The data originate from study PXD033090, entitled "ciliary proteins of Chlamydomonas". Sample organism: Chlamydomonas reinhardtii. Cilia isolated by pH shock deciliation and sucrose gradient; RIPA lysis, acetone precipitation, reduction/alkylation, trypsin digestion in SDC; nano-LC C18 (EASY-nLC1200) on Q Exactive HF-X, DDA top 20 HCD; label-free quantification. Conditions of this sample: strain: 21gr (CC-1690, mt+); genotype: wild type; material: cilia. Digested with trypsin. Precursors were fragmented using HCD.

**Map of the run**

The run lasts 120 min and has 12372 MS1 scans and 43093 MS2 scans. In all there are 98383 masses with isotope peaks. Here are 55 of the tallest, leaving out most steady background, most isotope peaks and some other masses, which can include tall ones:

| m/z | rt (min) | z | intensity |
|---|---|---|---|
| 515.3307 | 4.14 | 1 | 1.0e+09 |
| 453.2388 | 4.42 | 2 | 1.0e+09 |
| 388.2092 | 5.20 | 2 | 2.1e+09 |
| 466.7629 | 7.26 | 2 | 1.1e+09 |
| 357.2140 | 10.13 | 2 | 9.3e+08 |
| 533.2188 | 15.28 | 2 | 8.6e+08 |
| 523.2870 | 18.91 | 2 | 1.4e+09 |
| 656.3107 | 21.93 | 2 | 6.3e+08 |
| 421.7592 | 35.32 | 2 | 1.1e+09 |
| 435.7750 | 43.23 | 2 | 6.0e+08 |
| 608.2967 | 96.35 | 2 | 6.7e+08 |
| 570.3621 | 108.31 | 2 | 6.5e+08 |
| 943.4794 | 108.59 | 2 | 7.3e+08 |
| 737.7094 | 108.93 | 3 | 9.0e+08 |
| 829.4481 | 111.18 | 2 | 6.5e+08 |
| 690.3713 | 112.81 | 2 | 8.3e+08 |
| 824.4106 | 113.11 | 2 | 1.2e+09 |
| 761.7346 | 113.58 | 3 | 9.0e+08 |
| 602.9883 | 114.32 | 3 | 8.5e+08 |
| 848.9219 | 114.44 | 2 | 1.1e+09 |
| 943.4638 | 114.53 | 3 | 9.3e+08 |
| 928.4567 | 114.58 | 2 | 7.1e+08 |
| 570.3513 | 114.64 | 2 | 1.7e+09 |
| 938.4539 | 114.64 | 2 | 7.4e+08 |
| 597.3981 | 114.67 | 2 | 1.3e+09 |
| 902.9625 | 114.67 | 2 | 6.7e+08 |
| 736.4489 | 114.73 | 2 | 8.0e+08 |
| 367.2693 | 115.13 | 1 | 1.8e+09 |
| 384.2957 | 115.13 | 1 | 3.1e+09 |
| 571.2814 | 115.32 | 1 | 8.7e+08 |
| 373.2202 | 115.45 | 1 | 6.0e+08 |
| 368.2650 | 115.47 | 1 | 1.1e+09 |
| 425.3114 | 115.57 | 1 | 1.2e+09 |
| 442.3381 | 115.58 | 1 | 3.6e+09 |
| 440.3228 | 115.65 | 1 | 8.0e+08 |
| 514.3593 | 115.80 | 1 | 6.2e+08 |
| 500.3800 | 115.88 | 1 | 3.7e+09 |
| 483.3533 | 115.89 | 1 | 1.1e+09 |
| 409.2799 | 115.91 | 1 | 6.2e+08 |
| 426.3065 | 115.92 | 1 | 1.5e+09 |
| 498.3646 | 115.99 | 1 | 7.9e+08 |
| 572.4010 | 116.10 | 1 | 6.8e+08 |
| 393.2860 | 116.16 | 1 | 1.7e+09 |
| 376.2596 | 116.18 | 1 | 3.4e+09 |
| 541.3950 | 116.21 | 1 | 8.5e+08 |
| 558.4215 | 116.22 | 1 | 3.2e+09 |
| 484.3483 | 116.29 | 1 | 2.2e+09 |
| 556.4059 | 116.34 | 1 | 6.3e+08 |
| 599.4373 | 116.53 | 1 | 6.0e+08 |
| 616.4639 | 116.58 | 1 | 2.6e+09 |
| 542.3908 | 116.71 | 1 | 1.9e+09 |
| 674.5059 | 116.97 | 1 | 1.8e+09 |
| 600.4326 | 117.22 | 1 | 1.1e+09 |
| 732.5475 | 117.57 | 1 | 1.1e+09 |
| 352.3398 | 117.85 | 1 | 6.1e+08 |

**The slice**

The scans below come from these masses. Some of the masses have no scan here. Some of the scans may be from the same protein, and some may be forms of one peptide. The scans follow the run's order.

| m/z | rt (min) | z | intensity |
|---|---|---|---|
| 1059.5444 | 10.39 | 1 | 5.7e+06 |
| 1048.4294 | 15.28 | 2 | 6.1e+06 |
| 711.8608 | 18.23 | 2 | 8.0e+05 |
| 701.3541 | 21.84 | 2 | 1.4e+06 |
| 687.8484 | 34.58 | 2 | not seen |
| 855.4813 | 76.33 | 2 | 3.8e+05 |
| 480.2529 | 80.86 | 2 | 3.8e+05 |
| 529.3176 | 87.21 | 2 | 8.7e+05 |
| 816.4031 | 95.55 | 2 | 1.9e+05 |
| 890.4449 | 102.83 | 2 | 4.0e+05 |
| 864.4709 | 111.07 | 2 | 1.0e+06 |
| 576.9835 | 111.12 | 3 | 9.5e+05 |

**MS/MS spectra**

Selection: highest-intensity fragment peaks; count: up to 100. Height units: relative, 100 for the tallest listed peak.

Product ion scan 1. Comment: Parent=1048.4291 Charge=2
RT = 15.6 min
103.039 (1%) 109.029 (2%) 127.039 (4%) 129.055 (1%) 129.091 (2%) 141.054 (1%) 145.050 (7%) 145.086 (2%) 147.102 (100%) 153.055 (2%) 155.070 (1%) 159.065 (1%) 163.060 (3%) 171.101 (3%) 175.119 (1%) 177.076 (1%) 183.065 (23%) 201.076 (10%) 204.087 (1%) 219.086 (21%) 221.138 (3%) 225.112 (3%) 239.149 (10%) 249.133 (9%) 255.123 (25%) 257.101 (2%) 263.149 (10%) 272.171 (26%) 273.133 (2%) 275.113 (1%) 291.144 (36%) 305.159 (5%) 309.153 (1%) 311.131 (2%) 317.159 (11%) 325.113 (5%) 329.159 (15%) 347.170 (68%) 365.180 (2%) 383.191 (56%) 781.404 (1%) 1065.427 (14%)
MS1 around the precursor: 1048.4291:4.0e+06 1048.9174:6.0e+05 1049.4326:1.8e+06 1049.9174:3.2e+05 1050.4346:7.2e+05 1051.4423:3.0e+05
Assignments: none made
Leading candidate: no reliable match

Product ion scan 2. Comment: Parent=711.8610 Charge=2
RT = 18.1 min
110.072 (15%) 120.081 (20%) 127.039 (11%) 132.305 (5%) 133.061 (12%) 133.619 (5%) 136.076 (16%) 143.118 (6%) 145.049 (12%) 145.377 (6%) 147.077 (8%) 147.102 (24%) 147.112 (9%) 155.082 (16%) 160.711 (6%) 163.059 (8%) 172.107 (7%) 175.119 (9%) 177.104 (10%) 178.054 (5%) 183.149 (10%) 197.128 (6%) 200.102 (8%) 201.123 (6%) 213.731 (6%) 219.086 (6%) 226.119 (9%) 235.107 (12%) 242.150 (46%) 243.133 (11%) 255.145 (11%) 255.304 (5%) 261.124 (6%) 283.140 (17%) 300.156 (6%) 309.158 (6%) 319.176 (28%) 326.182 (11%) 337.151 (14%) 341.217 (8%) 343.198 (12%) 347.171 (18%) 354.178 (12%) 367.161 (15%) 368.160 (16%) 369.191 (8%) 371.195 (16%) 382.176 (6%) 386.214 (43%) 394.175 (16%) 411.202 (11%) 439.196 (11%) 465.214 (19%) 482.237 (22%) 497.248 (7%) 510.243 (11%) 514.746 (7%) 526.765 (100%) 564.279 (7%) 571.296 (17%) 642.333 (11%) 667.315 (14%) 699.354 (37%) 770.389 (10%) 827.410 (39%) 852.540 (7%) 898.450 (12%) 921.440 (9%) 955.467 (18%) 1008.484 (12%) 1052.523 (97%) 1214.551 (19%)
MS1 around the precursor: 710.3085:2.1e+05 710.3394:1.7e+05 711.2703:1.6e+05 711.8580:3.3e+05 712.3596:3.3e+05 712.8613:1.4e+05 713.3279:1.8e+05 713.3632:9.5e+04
Assignments: 155.082 is internal PG, 175.119 is y1, 200.102 is internal AGA, 226.119 is internal QP, 242.150 is b3, 243.133 is internal LE, 283.140 is internal GQP, 300.156 is internal GLE, 343.198 is a4, 354.178 is internal AGQP, 369.191 is y4-NH3, 371.195 is b4, 386.214 is y4, 411.202 is internal PGAGAG, 497.248 is y5-NH3, 526.765 is y13 2+, 571.296 is y6, 642.333 is y7, 699.354 is y8, 770.389 is y9, 827.410 is y10, 898.450 is y11, 955.467 is y12, 1052.523 is y13
Leading candidate: AGLEPGAGAGAGQPGGR
Probability correct: 99%
Source protein: EF-hand domain-containing protein (CHLRE_07g314800v5, A0A2K3DIL5)

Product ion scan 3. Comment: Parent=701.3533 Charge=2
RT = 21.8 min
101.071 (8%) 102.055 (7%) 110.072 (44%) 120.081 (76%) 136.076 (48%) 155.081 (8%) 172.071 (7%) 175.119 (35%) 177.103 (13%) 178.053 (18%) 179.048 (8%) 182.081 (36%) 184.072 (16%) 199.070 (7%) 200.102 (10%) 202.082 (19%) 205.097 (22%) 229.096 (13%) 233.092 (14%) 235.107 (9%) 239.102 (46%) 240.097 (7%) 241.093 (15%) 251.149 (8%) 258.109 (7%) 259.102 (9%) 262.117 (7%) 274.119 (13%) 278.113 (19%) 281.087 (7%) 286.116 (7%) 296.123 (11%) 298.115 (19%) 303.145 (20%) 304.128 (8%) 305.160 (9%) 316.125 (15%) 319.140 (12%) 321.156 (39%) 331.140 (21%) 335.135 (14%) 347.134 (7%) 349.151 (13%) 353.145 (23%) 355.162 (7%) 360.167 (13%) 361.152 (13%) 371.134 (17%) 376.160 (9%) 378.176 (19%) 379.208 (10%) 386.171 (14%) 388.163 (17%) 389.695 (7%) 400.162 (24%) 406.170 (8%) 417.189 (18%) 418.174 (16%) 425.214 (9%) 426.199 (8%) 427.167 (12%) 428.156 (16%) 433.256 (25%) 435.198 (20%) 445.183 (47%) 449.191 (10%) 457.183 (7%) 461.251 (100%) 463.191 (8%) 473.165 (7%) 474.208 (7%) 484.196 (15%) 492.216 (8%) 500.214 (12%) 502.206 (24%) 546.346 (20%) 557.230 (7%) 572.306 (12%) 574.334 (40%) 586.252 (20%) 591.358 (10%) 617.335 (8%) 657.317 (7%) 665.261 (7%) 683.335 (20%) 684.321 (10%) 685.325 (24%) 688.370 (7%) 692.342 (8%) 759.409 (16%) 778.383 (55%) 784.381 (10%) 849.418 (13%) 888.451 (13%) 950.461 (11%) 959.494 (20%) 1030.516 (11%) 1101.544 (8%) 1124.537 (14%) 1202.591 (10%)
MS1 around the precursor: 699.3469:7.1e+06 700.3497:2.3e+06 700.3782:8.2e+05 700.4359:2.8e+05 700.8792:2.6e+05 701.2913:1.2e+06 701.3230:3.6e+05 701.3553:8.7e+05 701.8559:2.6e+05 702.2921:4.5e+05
Assignments: 101.071 is a1, 102.055 is Imm-E, 175.119 is y1, 200.102 is b2, 355.162 is b4-NH3, 425.214 is b5-H2O, 426.199 is b5-NH3, 617.335 is y7, 688.370 is y8, 692.342 is precursor-H2O 2+, 759.409 is y9, 888.451 is y10, 959.494 is y11, 1030.516 is y12, 1101.544 is y13, 1202.591 is y14
Leading candidate: QATAAAEAAATGAAAR
Probability correct: 85%
Source protein: EF-hand domain-containing protein (CHLRE_07g314800v5, A0A2K3DIL5)

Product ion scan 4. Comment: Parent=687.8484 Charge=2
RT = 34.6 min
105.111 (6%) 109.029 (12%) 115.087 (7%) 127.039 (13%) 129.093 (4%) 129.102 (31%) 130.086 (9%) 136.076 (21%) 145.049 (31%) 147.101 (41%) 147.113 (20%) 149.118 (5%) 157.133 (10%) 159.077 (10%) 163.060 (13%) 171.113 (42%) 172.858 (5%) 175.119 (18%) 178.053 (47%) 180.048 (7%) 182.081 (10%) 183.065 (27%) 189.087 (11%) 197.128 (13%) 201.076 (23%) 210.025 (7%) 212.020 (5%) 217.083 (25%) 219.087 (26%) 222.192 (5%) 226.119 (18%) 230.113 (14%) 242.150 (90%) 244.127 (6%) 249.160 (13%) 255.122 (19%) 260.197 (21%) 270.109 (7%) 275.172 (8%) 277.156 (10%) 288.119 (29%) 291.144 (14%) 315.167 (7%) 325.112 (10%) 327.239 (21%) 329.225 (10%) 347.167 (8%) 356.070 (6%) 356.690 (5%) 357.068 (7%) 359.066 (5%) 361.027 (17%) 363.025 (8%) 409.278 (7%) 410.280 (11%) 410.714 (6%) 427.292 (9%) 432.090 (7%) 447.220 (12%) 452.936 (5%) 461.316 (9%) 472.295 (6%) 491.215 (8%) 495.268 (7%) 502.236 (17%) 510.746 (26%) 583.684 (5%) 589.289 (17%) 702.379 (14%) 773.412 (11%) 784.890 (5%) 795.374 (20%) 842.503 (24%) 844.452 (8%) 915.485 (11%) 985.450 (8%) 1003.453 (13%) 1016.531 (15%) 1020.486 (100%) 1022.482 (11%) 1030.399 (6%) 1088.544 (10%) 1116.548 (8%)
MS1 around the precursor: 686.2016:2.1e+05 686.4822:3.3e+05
Assignments: 129.102 is y1-H2O, 130.086 is y1-NH3, 147.113 is y1, 189.087 is a2, 217.083 is b2, 270.109 is b3-H2O, 275.172 is y3, 288.119 is b3, 447.220 is y5, 589.289 is y7, 702.379 is y8, 773.412 is y9, 844.452 is y10, 915.485 is y11, 1016.531 is y12
Leading candidate: SEAATAAAIAAGDGAK
Probability correct: 99%
Source protein: EF-hand domain-containing protein (CHLRE_07g314800v5, A0A2K3DIL5)

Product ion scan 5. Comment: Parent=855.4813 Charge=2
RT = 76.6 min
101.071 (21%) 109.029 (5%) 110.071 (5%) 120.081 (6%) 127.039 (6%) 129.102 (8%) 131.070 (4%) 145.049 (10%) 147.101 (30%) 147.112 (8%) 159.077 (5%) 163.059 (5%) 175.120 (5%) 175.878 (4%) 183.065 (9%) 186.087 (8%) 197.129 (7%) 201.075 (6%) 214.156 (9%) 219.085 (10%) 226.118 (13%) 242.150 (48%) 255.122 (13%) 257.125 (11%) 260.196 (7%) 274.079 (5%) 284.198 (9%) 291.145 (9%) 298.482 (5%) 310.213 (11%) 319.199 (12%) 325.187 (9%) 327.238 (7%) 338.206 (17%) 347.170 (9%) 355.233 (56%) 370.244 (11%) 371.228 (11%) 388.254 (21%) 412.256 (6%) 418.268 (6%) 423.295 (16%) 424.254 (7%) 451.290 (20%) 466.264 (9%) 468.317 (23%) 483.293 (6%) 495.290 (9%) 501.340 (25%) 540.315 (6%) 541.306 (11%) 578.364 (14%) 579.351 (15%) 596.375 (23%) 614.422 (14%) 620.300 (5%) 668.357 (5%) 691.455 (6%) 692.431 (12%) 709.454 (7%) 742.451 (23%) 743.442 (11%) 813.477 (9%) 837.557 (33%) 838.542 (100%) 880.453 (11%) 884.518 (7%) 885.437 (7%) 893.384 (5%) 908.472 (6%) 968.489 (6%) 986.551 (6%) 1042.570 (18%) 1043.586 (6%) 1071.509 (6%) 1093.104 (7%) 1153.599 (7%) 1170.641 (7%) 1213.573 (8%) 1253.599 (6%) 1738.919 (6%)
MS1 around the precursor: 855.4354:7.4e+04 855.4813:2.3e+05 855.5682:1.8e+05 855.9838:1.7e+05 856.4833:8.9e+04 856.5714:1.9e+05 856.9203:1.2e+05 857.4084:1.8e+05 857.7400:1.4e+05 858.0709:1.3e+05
Assignments: 101.071 is Imm-Q, 129.102 is y1-H2O, 147.112 is y1, 284.198 is b3, 319.199 is y3, 327.238 is a4, 355.233 is b4, 412.256 is b5, 418.268 is y4, 540.315 is b6, 742.451 is y7, 813.477 is y8, 880.453 is b10-NH3, 884.518 is y9, 1042.570 is y11, 1153.599 is y12-NH3, 1170.641 is y12
Leading candidate: LGLAGQQGTAAPQVVATK
Probability correct: 99%
Source protein: EF-hand domain-containing protein (CHLRE_07g314800v5, A0A2K3DIL5)

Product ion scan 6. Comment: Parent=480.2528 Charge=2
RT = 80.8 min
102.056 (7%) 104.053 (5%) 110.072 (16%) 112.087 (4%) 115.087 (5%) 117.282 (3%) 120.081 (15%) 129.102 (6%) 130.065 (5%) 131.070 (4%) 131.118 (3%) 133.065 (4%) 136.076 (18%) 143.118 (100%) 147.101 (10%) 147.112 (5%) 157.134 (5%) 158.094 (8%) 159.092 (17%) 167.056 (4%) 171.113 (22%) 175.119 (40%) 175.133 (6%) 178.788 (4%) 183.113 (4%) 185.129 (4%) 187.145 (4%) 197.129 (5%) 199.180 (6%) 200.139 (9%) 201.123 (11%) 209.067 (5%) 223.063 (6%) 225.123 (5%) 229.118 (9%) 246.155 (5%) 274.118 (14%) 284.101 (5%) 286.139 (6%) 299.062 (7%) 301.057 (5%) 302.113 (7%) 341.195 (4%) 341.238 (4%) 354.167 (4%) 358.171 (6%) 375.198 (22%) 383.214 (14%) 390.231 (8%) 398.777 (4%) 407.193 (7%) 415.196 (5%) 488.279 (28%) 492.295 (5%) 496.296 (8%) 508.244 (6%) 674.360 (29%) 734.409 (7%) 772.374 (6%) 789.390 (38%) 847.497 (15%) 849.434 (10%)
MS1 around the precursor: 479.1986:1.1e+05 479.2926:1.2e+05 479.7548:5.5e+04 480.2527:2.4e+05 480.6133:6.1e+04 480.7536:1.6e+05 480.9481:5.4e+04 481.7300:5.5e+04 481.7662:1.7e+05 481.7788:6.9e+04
Assignments: 102.056 is Imm-E, 112.087 is Imm-R-NH3, 143.118 is a2, 157.134 is internal LA-CO, 158.094 is y1-NH3, 159.092 is Imm-W, 171.113 is b2, 175.119 is y1, 185.129 is internal LA, 201.123 is internal ID-CO, 229.118 is internal ID, 274.118 is internal DW-CO, 286.139 is b3, 302.113 is internal DW, 358.171 is y3-NH3, 375.198 is y3, 415.196 is internal IDW, 488.279 is y4, 674.360 is y5, 789.390 is y6
Leading candidate: GIDWLAER
Probability correct: 99%
Source protein: ADP-ribosylation factor-like protein 6 (CHLRE_16g664500v5, A8JF99)

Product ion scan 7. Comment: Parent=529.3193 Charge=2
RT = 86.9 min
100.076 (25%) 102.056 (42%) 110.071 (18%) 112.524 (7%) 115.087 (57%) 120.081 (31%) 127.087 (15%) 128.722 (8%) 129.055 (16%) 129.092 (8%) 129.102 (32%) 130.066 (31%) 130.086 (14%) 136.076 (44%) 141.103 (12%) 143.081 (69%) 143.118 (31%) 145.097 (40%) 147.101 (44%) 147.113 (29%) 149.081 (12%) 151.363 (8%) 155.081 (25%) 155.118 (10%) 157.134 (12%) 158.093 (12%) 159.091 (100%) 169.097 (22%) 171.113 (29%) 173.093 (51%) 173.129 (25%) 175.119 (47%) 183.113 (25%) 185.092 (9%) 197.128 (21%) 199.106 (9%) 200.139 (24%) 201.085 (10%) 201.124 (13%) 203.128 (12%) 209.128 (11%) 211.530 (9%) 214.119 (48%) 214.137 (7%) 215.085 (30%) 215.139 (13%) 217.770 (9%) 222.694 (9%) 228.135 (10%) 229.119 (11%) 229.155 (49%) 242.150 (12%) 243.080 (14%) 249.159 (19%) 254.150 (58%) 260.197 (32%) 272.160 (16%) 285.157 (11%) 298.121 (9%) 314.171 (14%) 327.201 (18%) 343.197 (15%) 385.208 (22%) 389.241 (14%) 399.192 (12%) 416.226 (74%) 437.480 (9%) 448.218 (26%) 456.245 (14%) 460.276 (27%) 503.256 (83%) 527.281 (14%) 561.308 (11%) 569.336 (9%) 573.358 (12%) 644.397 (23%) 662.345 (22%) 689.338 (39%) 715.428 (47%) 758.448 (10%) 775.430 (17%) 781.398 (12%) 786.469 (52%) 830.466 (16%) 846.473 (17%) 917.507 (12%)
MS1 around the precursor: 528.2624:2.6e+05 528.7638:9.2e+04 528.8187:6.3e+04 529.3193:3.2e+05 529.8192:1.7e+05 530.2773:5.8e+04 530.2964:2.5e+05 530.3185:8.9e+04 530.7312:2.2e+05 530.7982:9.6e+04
Assignments: 102.056 is Imm-E, 129.102 is y1-H2O, 130.086 is y1-NH3, 145.097 is a2, 147.113 is y1, 155.081 is b2-H2O, 173.093 is b2, 214.119 is internal AAA, 242.150 is internal VAA, 254.150 is b3-H2O, 260.197 is y2, 272.160 is b3, 314.171 is internal LAE, 327.201 is internal AAAL, 343.197 is b4, 385.208 is internal ALAE, 389.241 is y3, 460.276 is y4, 573.358 is y5, 644.397 is y6, 715.428 is y7, 786.469 is y8
Leading candidate: ATVAAALAEIK
Probability correct: 99%
Source protein: EF-hand domain-containing protein (CHLRE_07g314800v5, A0A2K3DIL5)

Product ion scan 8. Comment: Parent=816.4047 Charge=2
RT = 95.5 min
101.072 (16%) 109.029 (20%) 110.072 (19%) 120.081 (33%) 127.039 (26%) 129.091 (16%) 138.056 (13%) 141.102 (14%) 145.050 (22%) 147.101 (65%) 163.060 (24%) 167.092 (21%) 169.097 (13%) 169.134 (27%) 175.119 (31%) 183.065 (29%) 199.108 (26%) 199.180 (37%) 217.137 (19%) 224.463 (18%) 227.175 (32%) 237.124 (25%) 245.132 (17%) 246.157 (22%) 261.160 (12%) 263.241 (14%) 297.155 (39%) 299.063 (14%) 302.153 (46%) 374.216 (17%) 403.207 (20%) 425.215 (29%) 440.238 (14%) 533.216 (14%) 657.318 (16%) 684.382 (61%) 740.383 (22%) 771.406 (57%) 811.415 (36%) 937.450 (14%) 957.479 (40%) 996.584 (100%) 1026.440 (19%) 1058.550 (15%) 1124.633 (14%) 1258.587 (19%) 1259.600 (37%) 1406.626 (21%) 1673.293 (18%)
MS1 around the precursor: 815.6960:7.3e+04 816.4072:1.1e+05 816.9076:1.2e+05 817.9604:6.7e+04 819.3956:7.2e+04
Assignments: 175.119 is y1, 217.137 is a2, 245.132 is b2, 302.153 is b3, 403.207 is y5, 657.318 is y15-NH3 2+, 684.382 is y8, 771.406 is y9, 957.479 is y10, 1058.550 is y11, 1259.600 is y14
Leading candidate: LMGAGGSTWSPALGGGGR
Probability correct: 99%
Source protein: EF-hand domain-containing protein (CHLRE_07g314800v5, A0A2K3DIL5)

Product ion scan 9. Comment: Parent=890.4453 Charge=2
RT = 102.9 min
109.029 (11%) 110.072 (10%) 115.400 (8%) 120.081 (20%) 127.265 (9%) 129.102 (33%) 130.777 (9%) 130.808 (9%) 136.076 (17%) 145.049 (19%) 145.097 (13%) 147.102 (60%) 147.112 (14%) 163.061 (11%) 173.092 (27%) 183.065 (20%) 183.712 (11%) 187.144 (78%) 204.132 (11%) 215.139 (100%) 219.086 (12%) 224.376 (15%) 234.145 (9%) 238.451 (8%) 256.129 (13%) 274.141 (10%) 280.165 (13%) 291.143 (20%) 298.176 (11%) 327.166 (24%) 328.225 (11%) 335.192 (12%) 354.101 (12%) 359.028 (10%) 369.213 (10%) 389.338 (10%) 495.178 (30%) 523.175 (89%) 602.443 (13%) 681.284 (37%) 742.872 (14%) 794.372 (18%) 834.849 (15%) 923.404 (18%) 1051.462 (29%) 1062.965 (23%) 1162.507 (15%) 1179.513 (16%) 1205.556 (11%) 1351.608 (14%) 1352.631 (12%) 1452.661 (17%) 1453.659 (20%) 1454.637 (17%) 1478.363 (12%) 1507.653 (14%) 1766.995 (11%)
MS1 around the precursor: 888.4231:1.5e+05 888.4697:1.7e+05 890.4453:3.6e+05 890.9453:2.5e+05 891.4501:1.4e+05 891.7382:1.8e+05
Assignments: 129.102 is y1-H2O, 147.112 is y1, 187.144 is a2, 215.139 is b2, 256.129 is internal TTA-H2O, 274.141 is internal TTA, 328.225 is b3, 335.192 is y3, 681.284 is y6, 794.372 is y7, 923.404 is y8, 1051.462 is y9, 1162.507 is y10-NH3, 1179.513 is y10, 1351.608 is y12, 1452.661 is y13, 1453.659 is y13 iso1
Leading candidate: TLLTTAQQELGEC[Carbamidomethyl]STK
Probability correct: 99%
Source protein: EF-hand domain-containing protein (CHLRE_07g314800v5, A0A2K3DIL5)

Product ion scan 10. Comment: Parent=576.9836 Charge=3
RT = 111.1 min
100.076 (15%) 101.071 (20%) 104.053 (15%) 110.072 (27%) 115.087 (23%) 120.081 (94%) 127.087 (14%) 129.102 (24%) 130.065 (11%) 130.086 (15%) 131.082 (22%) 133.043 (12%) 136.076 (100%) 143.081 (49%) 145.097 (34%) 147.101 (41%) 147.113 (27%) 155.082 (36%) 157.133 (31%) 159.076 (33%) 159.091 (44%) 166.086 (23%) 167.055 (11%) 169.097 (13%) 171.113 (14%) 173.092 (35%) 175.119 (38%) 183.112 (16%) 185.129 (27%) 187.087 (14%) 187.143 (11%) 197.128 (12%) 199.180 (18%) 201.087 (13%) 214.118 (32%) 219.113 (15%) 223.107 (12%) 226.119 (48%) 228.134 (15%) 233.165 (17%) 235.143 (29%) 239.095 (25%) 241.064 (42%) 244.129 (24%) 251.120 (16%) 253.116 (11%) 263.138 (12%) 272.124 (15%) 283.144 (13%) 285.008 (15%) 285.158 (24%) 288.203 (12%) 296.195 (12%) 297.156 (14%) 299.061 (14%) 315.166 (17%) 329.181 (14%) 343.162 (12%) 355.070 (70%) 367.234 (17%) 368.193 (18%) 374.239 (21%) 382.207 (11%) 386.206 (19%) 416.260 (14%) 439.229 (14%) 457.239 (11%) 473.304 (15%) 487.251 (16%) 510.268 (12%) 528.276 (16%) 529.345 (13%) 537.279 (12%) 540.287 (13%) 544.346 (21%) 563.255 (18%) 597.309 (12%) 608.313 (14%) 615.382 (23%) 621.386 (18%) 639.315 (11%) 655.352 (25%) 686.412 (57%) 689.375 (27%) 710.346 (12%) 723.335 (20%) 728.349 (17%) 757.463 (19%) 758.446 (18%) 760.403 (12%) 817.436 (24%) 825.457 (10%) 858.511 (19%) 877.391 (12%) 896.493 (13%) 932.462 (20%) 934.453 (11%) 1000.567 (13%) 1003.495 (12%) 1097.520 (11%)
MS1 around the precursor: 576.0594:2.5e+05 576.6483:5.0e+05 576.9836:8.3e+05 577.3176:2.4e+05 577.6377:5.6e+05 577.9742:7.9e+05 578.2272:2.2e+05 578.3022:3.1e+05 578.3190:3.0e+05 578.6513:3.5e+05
Assignments: 129.102 is y1-H2O, 130.086 is y1-NH3, 145.097 is a2, 147.113 is y1, 155.082 is b2-H2O, 173.092 is b2, 214.118 is internal AAA, 226.119 is b3-H2O, 228.134 is internal AVG, 244.129 is b3, 272.124 is internal AAE, 285.158 is internal AAAA, 297.156 is b4-H2O, 315.166 is b4, 343.162 is internal AAAE, 368.193 is b5-H2O, 374.239 is y4, 386.206 is b5, 439.229 is b6-H2O, 457.239 is b6, 473.304 is y5, 510.268 is b7-H2O, 528.276 is b7, 544.346 is y6, 615.382 is y7, 686.412 is y8, 710.346 is b9-H2O, 728.349 is b9, 757.463 is y9, 858.511 is y10, 1000.567 is y12
Leading candidate: ATAAAAAAEAATAAAAVGAVK selected as M+1
Probability correct: 99%
Source protein: EF-hand domain-containing protein (CHLRE_07g314800v5, A0A2K3DIL5)

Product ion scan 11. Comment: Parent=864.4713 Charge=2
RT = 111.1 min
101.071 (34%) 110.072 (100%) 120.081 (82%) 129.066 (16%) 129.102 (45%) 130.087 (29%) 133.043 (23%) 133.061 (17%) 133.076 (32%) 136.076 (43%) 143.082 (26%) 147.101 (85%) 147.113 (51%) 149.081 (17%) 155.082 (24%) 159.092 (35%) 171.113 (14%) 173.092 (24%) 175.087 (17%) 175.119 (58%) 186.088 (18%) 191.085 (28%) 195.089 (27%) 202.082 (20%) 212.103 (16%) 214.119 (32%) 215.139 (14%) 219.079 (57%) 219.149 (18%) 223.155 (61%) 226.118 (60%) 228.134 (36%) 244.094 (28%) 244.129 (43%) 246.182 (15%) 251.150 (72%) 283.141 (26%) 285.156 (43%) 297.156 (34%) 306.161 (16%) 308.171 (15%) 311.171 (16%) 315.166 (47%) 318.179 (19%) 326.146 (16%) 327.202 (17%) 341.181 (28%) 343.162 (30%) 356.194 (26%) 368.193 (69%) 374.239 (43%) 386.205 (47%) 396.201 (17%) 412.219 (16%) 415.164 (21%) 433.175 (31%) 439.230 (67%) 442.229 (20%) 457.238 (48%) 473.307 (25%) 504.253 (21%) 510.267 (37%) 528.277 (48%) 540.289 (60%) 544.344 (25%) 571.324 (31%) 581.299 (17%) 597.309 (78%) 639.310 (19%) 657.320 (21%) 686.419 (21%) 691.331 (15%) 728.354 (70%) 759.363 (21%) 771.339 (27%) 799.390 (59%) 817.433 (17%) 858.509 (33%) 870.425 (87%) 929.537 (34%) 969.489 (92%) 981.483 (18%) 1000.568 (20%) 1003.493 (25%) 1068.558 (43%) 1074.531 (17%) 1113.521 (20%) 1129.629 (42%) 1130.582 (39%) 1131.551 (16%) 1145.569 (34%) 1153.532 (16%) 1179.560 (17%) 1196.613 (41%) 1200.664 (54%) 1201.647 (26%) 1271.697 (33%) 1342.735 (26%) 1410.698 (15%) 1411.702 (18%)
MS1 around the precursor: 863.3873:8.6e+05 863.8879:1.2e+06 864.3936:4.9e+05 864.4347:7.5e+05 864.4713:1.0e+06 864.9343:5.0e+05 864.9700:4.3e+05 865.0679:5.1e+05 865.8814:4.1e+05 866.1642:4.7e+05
Assignments: 129.102 is y1-H2O, 130.087 is y1-NH3, 147.113 is y1, 155.082 is b2-H2O, 173.092 is b2, 214.119 is internal AAA, 226.118 is b3-H2O, 228.134 is internal AVG, 244.129 is b3, 246.182 is y2, 285.156 is internal AAAA, 297.156 is b4-H2O, 315.166 is b4, 327.202 is internal VGAV, 343.162 is internal AAAE, 368.193 is b5-H2O, 374.239 is y4, 386.205 is b5, 439.230 is b6-H2O, 457.238 is b6, 473.307 is y5, 510.267 is b7-H2O, 528.277 is b7, 544.344 is y6, 581.299 is b8-H2O, 686.419 is y8, 728.354 is b9, 799.390 is b10, 858.509 is y10, 870.425 is b11, 929.537 is y11, 1000.568 is y12, 1129.629 is y13, 1200.664 is y14, 1271.697 is y15, 1342.735 is y16, 1411.702 is b18
Leading candidate: ATAAAAAAEAATAAAAVGAVK
Probability correct: 99%
Source protein: EF-hand domain-containing protein (CHLRE_07g314800v5, A0A2K3DIL5)

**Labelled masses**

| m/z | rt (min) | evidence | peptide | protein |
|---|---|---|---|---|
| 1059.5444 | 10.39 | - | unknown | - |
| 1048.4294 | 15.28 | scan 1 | unknown | - |
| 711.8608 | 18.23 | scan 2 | AGLEPGAGAGAGQPGGR | EF-hand domain-containing protein (A0A2K3DIL5) |
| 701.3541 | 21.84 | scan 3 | QATAAAEAAATGAAAR | EF-hand domain-containing protein (A0A2K3DIL5) |
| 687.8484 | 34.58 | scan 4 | SEAATAAAIAAGDGAK | EF-hand domain-containing protein (A0A2K3DIL5) |
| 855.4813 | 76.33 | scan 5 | LGLAGQQGTAAPQVVATK | EF-hand domain-containing protein (A0A2K3DIL5) |
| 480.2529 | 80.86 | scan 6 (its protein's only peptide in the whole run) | GIDWLAER | ADP-ribosylation factor-like protein 6 (A8JF99) (rests on one peptide) |
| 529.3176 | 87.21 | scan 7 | ATVAAALAEIK | EF-hand domain-containing protein (A0A2K3DIL5) |
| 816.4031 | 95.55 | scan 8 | LMGAGGSTWSPALGGGGR | EF-hand domain-containing protein (A0A2K3DIL5) |
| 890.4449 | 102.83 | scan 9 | TLLTTAQQELGEC[Carbamidomethyl]STK | EF-hand domain-containing protein (A0A2K3DIL5) |
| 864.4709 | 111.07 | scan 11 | ATAAAAAAEAATAAAAVGAVK | EF-hand domain-containing protein (A0A2K3DIL5) |
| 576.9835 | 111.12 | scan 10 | ATAAAAAAEAATAAAAVGAVK selected as M+1 | EF-hand domain-containing protein (A0A2K3DIL5) |

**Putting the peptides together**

- Scans 2, 3, 4, 5, 7, 8, 9, 10 and 11: 8 peptides of EF-hand domain-containing protein (CHLRE_07g314800v5, A0A2K3DIL5). These scans cover residues 403-420, 750-767, 873-883, 1233-1248, 1270-1290, 1360-1375, 1857-1872 and 1921-1937 of its 2147 residues.